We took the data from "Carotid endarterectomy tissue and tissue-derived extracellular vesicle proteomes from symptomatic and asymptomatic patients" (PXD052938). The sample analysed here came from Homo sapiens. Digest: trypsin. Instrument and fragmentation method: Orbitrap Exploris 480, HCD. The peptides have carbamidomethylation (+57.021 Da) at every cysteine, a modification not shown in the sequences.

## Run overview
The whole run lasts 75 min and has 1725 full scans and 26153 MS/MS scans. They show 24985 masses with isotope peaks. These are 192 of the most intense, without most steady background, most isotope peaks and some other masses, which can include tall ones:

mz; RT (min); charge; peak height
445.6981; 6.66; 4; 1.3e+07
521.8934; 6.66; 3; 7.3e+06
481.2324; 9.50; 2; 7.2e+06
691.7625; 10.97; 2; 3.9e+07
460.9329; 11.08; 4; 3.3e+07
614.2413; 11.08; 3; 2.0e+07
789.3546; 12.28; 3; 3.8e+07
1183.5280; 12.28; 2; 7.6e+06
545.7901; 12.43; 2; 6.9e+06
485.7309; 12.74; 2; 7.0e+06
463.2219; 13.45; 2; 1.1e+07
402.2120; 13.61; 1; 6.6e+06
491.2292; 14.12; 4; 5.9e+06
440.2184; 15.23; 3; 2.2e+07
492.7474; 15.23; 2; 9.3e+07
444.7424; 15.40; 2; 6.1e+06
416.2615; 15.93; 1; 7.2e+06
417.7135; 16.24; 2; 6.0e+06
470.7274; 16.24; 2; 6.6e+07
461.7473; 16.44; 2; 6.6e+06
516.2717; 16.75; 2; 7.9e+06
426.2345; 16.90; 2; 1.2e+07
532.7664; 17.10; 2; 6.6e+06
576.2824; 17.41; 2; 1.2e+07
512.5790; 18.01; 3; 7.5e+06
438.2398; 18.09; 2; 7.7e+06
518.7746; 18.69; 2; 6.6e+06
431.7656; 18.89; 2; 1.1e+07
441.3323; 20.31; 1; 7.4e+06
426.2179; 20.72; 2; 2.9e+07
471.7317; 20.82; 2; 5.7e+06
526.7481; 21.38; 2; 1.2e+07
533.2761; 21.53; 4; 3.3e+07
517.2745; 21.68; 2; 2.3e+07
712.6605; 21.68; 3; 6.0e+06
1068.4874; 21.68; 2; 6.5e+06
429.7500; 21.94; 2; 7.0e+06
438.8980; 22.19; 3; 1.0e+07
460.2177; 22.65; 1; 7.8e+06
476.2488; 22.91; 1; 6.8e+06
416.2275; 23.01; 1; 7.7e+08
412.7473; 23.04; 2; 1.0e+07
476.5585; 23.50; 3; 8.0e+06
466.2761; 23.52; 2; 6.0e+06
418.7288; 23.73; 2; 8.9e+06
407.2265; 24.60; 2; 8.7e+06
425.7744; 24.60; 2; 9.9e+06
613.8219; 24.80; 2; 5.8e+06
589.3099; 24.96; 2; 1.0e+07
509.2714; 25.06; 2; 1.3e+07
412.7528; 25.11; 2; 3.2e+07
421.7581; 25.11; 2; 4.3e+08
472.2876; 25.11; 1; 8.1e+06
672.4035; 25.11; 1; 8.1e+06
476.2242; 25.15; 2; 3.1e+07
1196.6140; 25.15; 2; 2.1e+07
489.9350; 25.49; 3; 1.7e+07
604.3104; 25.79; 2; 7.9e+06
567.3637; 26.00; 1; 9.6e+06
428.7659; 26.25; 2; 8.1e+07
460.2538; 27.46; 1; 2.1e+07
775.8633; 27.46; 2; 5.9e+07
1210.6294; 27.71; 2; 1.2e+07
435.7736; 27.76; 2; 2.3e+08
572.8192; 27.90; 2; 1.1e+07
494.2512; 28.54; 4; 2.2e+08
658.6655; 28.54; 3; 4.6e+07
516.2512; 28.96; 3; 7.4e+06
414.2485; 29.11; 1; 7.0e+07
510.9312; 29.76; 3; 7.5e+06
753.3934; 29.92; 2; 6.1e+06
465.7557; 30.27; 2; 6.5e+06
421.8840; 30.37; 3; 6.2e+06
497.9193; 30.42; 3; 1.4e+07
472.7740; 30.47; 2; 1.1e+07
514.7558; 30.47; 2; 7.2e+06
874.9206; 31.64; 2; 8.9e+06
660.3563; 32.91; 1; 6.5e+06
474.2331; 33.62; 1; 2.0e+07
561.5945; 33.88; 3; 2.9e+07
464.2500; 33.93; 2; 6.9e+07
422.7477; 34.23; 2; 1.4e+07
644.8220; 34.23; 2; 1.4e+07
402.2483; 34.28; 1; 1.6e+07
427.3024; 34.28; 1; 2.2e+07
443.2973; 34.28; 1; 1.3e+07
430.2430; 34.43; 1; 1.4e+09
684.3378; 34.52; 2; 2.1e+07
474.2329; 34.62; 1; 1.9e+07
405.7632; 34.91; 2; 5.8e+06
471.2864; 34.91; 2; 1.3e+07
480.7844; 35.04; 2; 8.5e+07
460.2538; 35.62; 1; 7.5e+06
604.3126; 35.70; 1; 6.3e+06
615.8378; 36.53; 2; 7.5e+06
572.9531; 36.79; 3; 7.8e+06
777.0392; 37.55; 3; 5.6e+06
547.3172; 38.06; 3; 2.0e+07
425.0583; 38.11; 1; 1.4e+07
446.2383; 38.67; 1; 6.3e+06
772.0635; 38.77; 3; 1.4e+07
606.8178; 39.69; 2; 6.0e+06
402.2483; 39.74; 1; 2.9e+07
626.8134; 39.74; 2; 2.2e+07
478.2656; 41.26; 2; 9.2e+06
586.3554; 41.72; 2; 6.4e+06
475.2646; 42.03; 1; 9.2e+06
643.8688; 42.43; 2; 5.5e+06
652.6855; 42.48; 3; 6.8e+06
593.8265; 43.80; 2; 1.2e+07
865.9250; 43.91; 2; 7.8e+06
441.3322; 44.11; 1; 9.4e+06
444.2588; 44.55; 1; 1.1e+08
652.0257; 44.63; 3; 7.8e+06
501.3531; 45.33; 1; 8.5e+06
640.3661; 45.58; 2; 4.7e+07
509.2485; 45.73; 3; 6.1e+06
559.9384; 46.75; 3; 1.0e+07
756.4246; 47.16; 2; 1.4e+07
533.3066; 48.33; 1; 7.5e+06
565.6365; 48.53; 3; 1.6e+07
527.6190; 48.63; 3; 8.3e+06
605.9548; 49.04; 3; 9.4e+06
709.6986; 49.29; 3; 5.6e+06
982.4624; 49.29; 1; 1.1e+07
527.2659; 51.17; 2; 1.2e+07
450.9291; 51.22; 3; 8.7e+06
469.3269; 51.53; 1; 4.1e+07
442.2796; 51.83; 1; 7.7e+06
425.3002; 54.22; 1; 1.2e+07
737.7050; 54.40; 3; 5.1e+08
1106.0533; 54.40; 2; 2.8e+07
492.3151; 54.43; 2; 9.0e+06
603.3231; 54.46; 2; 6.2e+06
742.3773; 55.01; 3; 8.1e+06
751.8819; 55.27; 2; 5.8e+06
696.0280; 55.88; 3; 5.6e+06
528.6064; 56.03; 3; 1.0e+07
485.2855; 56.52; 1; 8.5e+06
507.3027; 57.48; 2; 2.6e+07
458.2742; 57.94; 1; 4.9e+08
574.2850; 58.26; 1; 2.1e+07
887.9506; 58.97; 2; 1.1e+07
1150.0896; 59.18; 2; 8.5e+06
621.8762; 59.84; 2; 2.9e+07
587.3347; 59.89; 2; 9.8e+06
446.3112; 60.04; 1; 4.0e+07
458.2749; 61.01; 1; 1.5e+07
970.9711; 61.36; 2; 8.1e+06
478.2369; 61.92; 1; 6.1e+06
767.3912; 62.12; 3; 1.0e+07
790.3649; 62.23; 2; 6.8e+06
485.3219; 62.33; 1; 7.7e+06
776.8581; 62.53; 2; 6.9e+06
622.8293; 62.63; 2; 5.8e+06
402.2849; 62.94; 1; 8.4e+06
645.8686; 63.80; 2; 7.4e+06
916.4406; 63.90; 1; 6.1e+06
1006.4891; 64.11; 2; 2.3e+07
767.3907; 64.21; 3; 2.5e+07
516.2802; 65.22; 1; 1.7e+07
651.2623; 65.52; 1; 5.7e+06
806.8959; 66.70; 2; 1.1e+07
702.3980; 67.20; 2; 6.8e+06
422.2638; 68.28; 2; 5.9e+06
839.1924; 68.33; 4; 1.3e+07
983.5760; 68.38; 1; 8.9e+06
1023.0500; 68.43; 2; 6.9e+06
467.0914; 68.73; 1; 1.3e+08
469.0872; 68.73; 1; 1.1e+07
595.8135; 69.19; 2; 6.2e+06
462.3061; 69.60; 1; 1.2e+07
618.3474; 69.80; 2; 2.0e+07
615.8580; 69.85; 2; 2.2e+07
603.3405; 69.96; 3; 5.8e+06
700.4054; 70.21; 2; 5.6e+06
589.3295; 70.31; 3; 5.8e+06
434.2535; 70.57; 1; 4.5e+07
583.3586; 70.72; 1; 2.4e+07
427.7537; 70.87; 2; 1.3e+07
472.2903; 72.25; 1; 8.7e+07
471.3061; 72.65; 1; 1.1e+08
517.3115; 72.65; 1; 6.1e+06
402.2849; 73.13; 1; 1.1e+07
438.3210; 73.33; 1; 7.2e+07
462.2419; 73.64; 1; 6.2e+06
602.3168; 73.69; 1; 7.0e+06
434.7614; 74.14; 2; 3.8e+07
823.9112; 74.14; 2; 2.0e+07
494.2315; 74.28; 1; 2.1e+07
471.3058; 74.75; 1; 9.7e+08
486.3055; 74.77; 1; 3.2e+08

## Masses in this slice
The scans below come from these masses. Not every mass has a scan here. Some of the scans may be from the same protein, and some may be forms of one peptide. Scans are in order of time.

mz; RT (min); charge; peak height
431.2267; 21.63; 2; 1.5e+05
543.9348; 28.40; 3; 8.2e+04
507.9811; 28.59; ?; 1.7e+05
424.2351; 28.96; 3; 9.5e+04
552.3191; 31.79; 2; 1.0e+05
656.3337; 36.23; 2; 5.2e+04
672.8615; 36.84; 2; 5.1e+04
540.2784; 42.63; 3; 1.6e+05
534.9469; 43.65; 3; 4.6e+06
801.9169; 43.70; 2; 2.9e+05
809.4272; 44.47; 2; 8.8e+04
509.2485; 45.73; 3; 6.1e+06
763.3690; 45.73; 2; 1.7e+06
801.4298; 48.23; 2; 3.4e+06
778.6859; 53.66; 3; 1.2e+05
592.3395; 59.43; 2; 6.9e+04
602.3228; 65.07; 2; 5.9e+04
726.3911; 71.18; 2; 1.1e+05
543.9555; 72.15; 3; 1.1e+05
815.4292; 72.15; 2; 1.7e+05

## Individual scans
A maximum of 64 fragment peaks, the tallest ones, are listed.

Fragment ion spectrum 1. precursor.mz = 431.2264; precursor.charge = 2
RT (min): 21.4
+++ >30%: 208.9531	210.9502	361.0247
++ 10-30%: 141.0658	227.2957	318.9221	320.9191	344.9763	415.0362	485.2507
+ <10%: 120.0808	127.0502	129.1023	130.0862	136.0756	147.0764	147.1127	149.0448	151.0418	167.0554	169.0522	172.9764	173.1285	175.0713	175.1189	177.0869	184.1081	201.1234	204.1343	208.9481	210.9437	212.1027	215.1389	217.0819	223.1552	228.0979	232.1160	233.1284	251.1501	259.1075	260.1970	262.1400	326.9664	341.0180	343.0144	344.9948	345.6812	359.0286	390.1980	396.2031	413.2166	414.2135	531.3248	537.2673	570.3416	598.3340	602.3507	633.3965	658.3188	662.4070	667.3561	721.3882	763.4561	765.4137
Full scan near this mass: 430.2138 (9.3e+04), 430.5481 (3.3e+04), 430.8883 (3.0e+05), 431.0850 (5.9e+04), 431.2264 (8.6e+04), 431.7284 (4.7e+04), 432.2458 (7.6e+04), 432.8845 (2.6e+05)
Explained peaks:
136.08,imm Y
177.09,y_2
223.16,a_2
251.15,b_2
396.20,b_3-H2O
414.21,b_3
485.25,b_4
570.34,a_5
598.33,b_5
667.36,b_6-H2O
Best hit: HIYAISSA (favoured)

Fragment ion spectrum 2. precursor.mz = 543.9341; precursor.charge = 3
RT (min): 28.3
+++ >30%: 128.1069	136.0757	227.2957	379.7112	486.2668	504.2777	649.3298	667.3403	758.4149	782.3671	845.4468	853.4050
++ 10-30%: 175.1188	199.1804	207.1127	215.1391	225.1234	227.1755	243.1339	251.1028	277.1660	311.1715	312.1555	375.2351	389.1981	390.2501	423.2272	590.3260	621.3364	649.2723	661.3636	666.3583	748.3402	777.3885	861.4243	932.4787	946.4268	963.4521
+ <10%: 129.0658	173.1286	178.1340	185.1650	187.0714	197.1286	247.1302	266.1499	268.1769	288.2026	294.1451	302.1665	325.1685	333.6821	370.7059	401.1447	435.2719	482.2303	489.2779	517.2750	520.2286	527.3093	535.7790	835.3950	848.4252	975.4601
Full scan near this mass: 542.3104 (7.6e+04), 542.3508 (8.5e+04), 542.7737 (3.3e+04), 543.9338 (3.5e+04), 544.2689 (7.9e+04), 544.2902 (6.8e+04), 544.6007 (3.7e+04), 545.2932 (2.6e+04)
Explained peaks:
136.08,imm Y
175.12,y_1
288.20,y_2
325.17,b_5++
375.24,y_3
389.20,b_6++
482.23,b_8++
486.27,b_4
504.28,y_4
621.34,a_5
649.33,b_5
667.34,y_5
777.39,b_6
782.37,y_6
835.40,y_7-H2O
848.43,b_7
853.41,y_7
946.43,b_8-NH3
963.45,b_8
Best hit: LRSEYQADYESLR (secure)

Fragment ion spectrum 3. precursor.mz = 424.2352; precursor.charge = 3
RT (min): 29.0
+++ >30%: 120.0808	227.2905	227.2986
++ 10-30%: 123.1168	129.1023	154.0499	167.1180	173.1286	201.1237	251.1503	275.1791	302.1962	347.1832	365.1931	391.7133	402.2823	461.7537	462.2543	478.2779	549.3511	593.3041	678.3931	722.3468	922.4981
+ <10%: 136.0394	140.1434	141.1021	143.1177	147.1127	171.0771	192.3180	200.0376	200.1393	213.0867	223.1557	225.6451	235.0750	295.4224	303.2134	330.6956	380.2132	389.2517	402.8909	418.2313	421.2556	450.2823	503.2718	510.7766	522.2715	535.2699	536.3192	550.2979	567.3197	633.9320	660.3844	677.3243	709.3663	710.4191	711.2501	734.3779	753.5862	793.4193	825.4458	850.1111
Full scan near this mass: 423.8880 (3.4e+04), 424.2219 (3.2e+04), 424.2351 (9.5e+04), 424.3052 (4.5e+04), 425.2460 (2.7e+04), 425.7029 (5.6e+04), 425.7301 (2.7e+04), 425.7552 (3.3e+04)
Explained peaks:
120.08,imm F
129.10,y_1-H2O
147.11,y_1
223.16,a_2
251.15,b_2
275.18,y_4++
303.21,y_2
347.18,b_3-H2O
365.19,b_3
402.28,y_3
418.23,parent-H2O+++
450.28,a_4
478.28,b_4
510.78,y_8++
549.35,y_4
567.32,y_9++
593.30,b_5
678.39,y_5
722.35,b_6
793.42,y_6
Best hit: HINIDQ(deam)FVRK (secure)

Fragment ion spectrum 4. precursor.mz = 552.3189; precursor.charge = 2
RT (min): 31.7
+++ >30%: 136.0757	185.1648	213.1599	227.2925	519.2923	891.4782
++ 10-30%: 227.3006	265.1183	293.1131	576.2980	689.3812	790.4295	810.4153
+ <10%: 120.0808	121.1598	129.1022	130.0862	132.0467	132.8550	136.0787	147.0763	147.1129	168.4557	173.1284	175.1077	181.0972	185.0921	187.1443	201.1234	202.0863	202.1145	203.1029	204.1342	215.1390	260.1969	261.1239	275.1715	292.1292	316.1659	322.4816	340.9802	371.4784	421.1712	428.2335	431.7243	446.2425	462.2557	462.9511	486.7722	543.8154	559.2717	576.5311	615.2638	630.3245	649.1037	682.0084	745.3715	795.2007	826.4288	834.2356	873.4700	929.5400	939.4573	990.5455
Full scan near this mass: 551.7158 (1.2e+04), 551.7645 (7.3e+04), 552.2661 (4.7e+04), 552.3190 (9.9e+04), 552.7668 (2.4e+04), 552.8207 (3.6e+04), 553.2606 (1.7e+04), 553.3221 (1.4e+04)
Explained peaks:
129.10,y_1-H2O
130.09,y_1-NH3
147.11,y_1
173.13,internal VT-CO
175.11,internal TT-CO
185.09,internal TT-H2O
185.16,a_2
187.14,internal TL-CO
201.12,internal VT
203.10,internal TT
213.16,b_2
215.14,internal TL
260.20,y_2
446.24,y_8++
462.26,y_4
486.77,y_9-H2O++
559.27,y_5-NH3
576.30,y_5
689.38,y_6
790.43,y_7
826.43,b_8-H2O
873.47,y_8-H2O
891.48,y_8
990.55,y_9
Best hit: LVTTLNSDLK (secure)

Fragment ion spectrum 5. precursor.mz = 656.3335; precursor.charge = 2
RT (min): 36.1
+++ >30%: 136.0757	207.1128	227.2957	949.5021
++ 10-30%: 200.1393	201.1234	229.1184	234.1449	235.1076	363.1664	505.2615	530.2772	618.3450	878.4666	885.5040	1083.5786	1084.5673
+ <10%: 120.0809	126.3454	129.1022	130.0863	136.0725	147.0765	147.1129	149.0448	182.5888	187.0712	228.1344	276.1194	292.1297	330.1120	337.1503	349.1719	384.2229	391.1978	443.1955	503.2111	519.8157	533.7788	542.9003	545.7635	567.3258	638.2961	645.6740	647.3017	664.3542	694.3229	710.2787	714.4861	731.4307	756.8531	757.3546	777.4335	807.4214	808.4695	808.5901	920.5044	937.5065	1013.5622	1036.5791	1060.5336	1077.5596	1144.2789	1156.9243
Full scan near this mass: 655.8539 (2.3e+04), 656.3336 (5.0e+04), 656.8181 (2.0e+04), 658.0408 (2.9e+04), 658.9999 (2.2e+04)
Explained peaks:
129.10,y_1-H2O
130.09,y_1-NH3
136.08,imm Y
147.11,y_1
207.11,a_2
234.14,y_2
235.11,b_2
349.17,y_3
363.17,b_3
505.26,y_5
530.28,y_10-H2O++
618.35,y_6
694.32,b_6
731.43,y_7
878.47,y_8
885.50,y_9-CH4SO
949.50,y_9
1013.56,y_10-CH4SO
1077.56,y_10
Best hit: AYQAM(ox)ILGVDSK (secure)

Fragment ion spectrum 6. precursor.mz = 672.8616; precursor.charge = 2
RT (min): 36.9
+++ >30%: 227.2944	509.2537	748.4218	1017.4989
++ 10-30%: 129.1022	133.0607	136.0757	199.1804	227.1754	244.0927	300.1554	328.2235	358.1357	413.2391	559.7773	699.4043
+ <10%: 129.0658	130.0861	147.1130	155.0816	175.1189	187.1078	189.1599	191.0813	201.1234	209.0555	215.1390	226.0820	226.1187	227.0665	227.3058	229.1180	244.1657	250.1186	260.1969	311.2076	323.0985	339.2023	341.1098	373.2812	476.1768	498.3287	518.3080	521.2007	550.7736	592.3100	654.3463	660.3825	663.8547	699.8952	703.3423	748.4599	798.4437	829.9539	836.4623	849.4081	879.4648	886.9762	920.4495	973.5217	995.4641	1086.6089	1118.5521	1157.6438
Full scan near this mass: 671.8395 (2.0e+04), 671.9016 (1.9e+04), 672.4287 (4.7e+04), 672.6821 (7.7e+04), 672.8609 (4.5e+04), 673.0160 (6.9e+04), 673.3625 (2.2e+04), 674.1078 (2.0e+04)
Explained peaks:
129.10,y_1-H2O
130.09,y_1-NH3
147.11,y_1
199.18,a_2
227.18,b_2
328.22,b_3
509.25,y_9++
550.77,y_10-H2O++
559.78,y_10++
592.31,y_5
663.85,parent-H2O++
703.34,y_6-NH3
849.41,y_7
920.45,y_8
1017.50,y_9
1118.55,y_10
Best hit: LLTPAEQTGTWK (secure)

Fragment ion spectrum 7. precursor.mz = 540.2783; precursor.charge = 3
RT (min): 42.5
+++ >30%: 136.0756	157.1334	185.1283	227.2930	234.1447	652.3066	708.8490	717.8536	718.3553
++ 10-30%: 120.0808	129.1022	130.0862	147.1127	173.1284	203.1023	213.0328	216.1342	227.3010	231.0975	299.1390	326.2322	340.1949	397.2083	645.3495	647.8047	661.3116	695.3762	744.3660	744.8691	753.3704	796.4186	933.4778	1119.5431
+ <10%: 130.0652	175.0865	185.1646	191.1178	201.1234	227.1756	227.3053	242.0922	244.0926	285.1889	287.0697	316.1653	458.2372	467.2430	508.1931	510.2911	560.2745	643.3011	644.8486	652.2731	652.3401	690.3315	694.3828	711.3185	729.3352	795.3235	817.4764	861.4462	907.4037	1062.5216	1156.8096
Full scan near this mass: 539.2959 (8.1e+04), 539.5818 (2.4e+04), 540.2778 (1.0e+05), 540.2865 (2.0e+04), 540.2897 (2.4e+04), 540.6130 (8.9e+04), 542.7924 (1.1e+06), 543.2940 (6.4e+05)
Explained peaks:
129.10,y_1-H2O
130.09,y_1-NH3
136.08,imm Y
147.11,y_1
157.13,a_2
185.13,b_2
216.13,y_2-H2O
234.14,y_2
316.17,internal LW(ox)
397.21,y_3
458.24,y_8-H2O++
467.24,y_8++
510.29,y_4
560.27,y_10++
652.31,y_11-H2O++
661.31,y_11++
695.38,y_6
708.85,y_12-H2O++
717.85,y_12++
718.36,y_12++ M+1
744.37,y_13-H2O++
744.87,y_13-H2O++ M+1
753.37,y_13++
796.42,y_7
933.48,y_8
1062.52,y_9
1119.54,y_10
Best hit: LALW(ox)GEHTGQLYSK (probable)

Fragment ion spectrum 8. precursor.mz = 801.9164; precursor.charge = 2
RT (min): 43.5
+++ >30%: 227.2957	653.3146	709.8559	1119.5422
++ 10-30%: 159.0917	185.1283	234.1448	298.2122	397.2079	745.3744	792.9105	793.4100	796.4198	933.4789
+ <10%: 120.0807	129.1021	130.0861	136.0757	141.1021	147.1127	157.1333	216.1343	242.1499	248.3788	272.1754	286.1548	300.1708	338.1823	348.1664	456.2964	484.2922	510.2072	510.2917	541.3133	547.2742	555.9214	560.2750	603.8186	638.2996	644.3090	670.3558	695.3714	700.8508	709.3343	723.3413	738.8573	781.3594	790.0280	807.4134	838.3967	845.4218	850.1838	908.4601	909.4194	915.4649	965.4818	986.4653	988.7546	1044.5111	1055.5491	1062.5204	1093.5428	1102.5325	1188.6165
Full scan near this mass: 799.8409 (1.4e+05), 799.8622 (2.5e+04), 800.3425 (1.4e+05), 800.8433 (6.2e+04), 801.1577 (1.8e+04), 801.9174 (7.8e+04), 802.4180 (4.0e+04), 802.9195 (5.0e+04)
Against scan 7, this peptide measures about 15.99 Da lighter. Recurring here: scan 7's y_3, y_4, y_6, y_7, y_8, y_9, y_10 and y_10++. Moved by the same mass, divided by the ion's charge: that scan's y_11++ to 653.31, y_12++ to 709.86, y_13++ to 745.37.
Explained peaks:
129.10,y_1-H2O
130.09,y_1-NH3
136.08,imm Y
147.11,y_1
157.13,a_2
159.09,imm W
185.13,b_2
216.13,y_2-H2O
234.14,y_2
242.15,internal QL
272.18,internal LW-CO
298.21,b_3
300.17,internal LW
397.21,y_3
456.30,a_4
484.29,b_4
510.21,internal WGEH
510.29,y_4
541.31,b_5
547.27,b_10++
560.28,y_10++
603.82,b_11++
644.31,y_11-H2O++
653.31,y_11++
670.36,b_6
695.37,y_6
700.85,y_12-H2O++
709.86,y_12++
745.37,y_13++
792.91,parent-H2O++
793.41,parent-NH3++
796.42,y_7
807.41,b_7
908.46,b_8
915.46,y_8-H2O
933.48,y_8
965.48,b_9
1044.51,y_9-H2O
1062.52,y_9
1093.54,b_10
1119.54,y_10
1188.62,b_11-H2O
Best hit: LALWGEHTGQLYSK (secure)

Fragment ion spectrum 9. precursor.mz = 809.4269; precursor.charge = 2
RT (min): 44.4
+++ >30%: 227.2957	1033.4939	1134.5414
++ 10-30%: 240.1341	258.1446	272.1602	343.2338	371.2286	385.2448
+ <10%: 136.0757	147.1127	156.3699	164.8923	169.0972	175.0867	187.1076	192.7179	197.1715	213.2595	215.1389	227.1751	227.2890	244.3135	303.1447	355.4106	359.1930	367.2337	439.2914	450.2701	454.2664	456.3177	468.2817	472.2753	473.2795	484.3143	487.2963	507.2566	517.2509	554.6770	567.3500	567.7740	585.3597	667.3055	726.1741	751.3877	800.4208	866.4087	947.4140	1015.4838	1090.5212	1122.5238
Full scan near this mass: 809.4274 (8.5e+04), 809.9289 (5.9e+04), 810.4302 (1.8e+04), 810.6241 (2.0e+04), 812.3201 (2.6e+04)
Explained peaks:
147.11,y_1
169.10,b_2-H2O
187.11,b_2
215.14,internal LT
227.18,internal LL
240.13,b_3-H2O
258.14,b_3
272.16,internal SAL
343.23,a_4
371.23,b_4
385.24,internal SALL
456.32,a_5
484.31,b_5
507.26,y_4
517.25,y_9++
567.35,b_6-H2O
567.77,y_10++
585.36,b_6
800.42,parent-H2O++
1015.48,y_9-H2O
1033.49,y_9
1134.54,y_10
Best hit: VSALLTPAEQTGTW(ox)K (favoured)

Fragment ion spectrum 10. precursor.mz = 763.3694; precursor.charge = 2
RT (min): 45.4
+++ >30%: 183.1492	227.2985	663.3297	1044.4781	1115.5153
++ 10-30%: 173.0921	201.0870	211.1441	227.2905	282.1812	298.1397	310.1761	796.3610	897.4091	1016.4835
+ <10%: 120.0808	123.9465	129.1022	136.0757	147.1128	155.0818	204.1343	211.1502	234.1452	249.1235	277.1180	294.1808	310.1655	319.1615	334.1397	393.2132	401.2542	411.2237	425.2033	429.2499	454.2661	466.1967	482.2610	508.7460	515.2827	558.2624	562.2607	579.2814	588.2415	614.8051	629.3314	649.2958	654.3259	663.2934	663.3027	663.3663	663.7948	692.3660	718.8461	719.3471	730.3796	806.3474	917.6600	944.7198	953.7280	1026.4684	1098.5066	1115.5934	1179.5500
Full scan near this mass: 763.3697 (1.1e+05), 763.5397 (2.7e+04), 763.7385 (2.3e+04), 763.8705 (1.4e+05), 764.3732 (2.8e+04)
Explained peaks:
120.08,imm F
129.10,y_1-H2O
136.08,imm Y
147.11,y_1
173.09,a_2
183.15,internal PL-CO
201.09,b_2
211.14,internal PL
249.12,internal FT
282.18,internal PLA
298.14,b_3
310.18,y_2
393.21,b_4-H2O
411.22,b_4
425.20,y_3
429.25,internal PLAF
454.27,a_5
482.26,b_5
558.26,y_9++
562.26,y_4
614.81,y_10++
629.33,b_6
649.30,y_5
654.33,y_11-H2O++
663.33,y_11++
718.85,y_12-H2O++
719.35,y_12-H2O++ M+1
730.38,b_7
796.36,y_6
897.41,y_7
1026.47,y_8-H2O
1044.48,y_8
1115.52,y_9
Best hit: AEPLAFTFSHDYK (secure)

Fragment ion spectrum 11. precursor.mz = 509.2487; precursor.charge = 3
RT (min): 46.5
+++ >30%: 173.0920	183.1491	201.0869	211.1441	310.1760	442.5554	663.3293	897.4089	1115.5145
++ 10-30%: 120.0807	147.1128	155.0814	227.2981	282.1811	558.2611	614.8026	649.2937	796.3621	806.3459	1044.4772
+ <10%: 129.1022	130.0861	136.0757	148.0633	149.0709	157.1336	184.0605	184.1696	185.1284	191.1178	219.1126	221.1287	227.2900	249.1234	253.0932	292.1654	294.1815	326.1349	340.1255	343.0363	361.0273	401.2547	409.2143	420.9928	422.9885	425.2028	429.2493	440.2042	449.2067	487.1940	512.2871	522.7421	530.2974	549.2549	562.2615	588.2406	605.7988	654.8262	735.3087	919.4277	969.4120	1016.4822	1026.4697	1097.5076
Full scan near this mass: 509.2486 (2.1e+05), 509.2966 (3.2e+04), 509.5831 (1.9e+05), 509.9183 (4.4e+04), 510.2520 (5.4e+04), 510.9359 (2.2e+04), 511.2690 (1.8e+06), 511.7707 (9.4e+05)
Same neutral mass as scan 10, in a different charge state. The peaks in common include scan 10's y_5, y_6, y_7, y_8, y_9, y_9++, y_10++ and y_11++.
Explained peaks:
120.08,imm F
129.10,y_1-H2O
130.09,y_1-NH3
136.08,imm Y
147.11,y_1
157.13,internal LA-CO
173.09,a_2
183.15,internal PL-CO
185.13,internal LA
191.12,internal AF-CO
201.09,b_2
211.14,internal PL
219.11,internal AF
221.13,internal FT-CO
249.12,internal FT
253.09,internal HD
282.18,internal PLA
292.17,y_2-H2O
310.18,y_2
340.13,internal SHD
425.20,y_3
429.25,internal PLAF
440.20,y_7-H2O++
442.56,y_11+++
449.21,y_7++
487.19,internal FSHD
522.74,y_8++
530.30,internal PLAFT
549.25,y_9-H2O++
558.26,y_9++
562.26,y_4
605.80,y_10-H2O++
614.80,y_10++
649.29,y_5
663.33,y_11++
796.36,y_6
897.41,y_7
1026.47,y_8-H2O
1044.48,y_8
1097.51,y_9-H2O
1115.51,y_9
Best hit: AEPLAFTFSHDYK (secure)

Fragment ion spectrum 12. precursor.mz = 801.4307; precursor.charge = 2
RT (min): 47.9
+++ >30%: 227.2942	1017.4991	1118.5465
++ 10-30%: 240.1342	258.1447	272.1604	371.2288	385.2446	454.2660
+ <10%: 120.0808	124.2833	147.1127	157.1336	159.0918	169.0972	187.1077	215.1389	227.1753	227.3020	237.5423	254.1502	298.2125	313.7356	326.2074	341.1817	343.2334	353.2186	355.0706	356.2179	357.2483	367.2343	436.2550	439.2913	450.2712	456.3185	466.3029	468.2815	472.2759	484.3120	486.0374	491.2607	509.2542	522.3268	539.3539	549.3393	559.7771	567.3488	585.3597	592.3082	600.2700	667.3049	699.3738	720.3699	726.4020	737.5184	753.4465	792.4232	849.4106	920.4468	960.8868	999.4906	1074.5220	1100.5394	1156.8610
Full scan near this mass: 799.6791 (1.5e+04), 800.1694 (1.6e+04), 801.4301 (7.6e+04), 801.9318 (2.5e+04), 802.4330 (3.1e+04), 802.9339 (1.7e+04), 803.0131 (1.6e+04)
Against scan 6, the neutral mass is about 257.14 Da heavier. Shared peaks include that scan's y_1, y_5, y_7, y_8, y_9, y_9++, y_10 and y_10++. Moved by the same mass: that scan's b_2 to 484.31 (b_5 here), b_3 to 585.36 (b_6 here).
Explained peaks:
147.11,y_1
159.09,imm W
169.10,b_2-H2O
187.11,b_2
215.14,internal LT
227.18,internal LL
240.13,b_3-H2O
254.15,internal SAL-H2O
258.14,b_3
272.16,internal SAL
298.21,internal ALL
343.23,a_4
353.22,b_4-H2O
371.23,b_4
385.24,internal SALL
456.32,a_5
466.30,b_5-H2O
484.31,b_5
491.26,y_4
509.25,y_9++
559.78,y_10++
567.35,b_6-H2O
585.36,b_6
592.31,y_5
699.37,y_13-H2O++
720.37,y_6
753.45,b_8
792.42,parent-H2O++
849.41,y_7
920.45,y_8
999.49,y_9-H2O
1017.50,y_9
1100.54,y_10-H2O
1118.55,y_10
Best hit: VSALLTPAEQTGTWK (secure)

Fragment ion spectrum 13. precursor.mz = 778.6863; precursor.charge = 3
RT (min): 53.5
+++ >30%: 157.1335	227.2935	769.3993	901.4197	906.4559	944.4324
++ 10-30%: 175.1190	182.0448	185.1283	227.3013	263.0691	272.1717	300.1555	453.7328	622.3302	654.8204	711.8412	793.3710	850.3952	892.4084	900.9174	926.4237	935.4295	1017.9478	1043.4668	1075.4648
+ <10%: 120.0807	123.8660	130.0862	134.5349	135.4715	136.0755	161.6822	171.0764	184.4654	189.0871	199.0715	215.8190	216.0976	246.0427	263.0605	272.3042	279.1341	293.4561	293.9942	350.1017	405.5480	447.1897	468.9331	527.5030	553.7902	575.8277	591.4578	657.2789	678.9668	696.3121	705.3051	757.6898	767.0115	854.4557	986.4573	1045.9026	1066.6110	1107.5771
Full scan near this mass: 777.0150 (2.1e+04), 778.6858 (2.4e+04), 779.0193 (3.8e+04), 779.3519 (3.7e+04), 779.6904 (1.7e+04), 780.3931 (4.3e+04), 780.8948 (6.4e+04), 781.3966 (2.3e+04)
Explained peaks:
120.08,imm F
136.08,imm Y
157.13,a_2
171.08,internal ST-H2O
175.12,y_1
185.13,b_2
189.09,internal ST
216.10,internal TN
263.07,internal DM(ox)
300.16,b_3
350.10,internal DM(ox)S
447.19,b_4
453.73,y_7++
553.79,y_9++
622.33,y_5
654.82,y_11++
678.97,y_17+++
711.84,y_12++
769.40,y_6
793.37,y_13++
850.40,y_14++
892.41,y_15-NH3++
900.92,y_15++
901.42,y_15++ M+1
906.46,y_7
935.43,y_16-H2O++
944.43,y_16++
1017.95,y_17++
1043.47,y_18-CH4SO++
1075.46,y_18++
Best hit: AIDM(ox)STNYNSDSLHFSNVFR (secure)

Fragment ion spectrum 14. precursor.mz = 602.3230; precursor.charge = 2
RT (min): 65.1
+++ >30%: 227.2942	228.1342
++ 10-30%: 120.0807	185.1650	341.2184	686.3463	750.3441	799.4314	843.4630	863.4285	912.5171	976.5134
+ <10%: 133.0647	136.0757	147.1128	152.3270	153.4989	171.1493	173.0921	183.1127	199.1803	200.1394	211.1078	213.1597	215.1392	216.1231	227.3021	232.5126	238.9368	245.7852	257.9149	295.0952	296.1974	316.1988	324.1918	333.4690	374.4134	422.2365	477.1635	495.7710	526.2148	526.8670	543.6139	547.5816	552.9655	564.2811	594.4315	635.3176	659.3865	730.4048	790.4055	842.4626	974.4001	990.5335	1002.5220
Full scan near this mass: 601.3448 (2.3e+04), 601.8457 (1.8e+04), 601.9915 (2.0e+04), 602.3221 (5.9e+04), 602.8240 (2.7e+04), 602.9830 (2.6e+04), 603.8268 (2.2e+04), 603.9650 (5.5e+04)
Explained peaks:
200.14,a_2
211.11,b_2-NH3
228.13,b_2
324.19,b_3-NH3
341.22,b_3
564.28,y_4
635.32,y_5
686.35,y_6-CH4SO
750.34,y_6
799.43,y_7-CH4SO
863.43,y_7
912.52,y_8-CH4SO
976.51,y_8
Best hit: INIIDALEM(ox)R (secure)

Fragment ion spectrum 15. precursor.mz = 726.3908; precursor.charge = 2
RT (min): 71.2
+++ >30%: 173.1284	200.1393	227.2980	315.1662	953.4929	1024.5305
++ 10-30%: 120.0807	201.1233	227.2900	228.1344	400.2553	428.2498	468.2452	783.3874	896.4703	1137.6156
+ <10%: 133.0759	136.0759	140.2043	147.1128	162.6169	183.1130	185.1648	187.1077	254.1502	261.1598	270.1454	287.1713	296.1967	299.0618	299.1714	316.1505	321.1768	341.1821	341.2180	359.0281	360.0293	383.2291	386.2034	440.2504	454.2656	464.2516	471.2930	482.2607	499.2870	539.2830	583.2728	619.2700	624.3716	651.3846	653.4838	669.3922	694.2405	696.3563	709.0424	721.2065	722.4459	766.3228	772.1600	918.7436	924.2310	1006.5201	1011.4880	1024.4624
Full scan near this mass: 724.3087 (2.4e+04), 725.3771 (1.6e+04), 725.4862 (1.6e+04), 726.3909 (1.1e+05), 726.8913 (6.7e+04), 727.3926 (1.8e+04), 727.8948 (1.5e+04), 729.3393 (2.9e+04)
Explained peaks:
120.08,imm F
147.11,y_1
173.13,a_2
183.11,b_2-H2O
200.14,internal LN-CO
201.12,b_2
228.13,internal LN
287.17,a_3
299.17,internal NIA
315.17,b_3
316.15,internal SLD
321.18,y_3
341.22,internal LNI
400.26,a_4
428.25,b_4
468.25,y_4
471.29,a_5
482.26,b_5-NH3
499.29,b_5
539.28,b_6-NH3
583.27,y_5
651.38,b_7-H2O
669.39,b_7
696.36,y_6
783.39,y_7
896.47,y_8
953.49,y_9
1006.52,y_10-H2O
1024.53,y_10
1137.62,y_11
Best hit: SLNIAGLSLDFSSK (secure)

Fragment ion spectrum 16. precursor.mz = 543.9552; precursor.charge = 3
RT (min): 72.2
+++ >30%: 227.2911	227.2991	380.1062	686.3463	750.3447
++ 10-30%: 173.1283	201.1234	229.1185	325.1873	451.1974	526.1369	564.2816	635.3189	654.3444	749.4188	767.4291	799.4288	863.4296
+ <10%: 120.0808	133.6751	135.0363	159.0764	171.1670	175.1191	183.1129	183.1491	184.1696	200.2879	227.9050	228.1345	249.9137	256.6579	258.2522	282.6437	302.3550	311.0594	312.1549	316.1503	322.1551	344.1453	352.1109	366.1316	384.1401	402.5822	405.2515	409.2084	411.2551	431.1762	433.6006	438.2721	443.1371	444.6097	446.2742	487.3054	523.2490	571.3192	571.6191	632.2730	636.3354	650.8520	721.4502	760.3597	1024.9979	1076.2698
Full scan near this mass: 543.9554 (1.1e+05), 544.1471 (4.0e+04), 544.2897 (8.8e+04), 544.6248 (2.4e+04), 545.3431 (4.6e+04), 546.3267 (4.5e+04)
Against scan 14, this peptide measures about 426.21 Da heavier. Recurring here: scan 14's y_4, y_5, y_6 and y_7. Shifted by that mass: scan 14's b_2 to 654.34 (b_6 here), b_3 to 767.43 (b_7 here).
Explained peaks:
173.13,a_2
175.12,y_1
183.11,b_2-H2O
201.12,b_2
282.64,y_4++
312.15,b_3-H2O
322.16,y_2
325.19,internal PIN
409.21,b_4-H2O
438.27,internal PINI
451.20,y_3
564.28,y_4
571.32,y_5-CH4SO
635.32,y_5
636.34,b_6-H2O
650.85,y_11++
654.34,b_6
686.35,y_6-CH4SO
749.42,b_7-H2O
750.34,y_6
767.43,b_7
799.43,y_7-CH4SO
863.43,y_7
Best hit: LSEPINIIDALEM(ox)R (secure)

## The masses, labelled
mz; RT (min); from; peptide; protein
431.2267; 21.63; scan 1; HIYAISSA (uncertain); APOB, if the peptide is right
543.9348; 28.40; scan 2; LRSEYQADYESLR; APOB
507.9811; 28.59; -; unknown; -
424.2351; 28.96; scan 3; HINIDQ(deam)FVRK; APOB
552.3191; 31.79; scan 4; LVTTLNSDLK; APOB
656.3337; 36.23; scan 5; AYQAM(ox)ILGVDSK; APOB
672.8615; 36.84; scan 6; LLTPAEQTGTWK; APOB
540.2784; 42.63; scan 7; LALW(ox)GEHTGQLYSK; APOB
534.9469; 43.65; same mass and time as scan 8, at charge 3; LALWGEHTGQLYSK; APOB
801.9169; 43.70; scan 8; LALWGEHTGQLYSK; APOB
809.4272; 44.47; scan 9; VSALLTPAEQTGTW(ox)K (uncertain); APOB, if the peptide is right
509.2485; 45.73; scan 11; AEPLAFTFSHDYK; APOB
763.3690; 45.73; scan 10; AEPLAFTFSHDYK; APOB
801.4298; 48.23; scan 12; VSALLTPAEQTGTWK; APOB
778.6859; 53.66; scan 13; AIDM(ox)STNYNSDSLHFSNVFR; APOB
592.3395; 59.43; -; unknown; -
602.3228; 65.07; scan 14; INIIDALEM(ox)R; APOB
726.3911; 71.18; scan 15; SLNIAGLSLDFSSK; APOB
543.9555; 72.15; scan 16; LSEPINIIDALEM(ox)R; APOB
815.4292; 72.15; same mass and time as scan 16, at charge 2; LSEPINIIDALEM(ox)R; APOB

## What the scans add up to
- Scans 2, 3, 4, 5, 6, 7, 8, 10, 11, 12, 13, 14, 15 and 16: 12 peptides of Apolipoprotein B-100 (APOB, P04114). These scans cover residues 1598-1610, 1713-1724, 1756-1769, 1793-1802, 1878-1897, 1917-1930, 1935-1947, 1968-1982, 2030-2043 and 2101-2110 of its 4563 residues. Scans 1 and 9 may belong here too.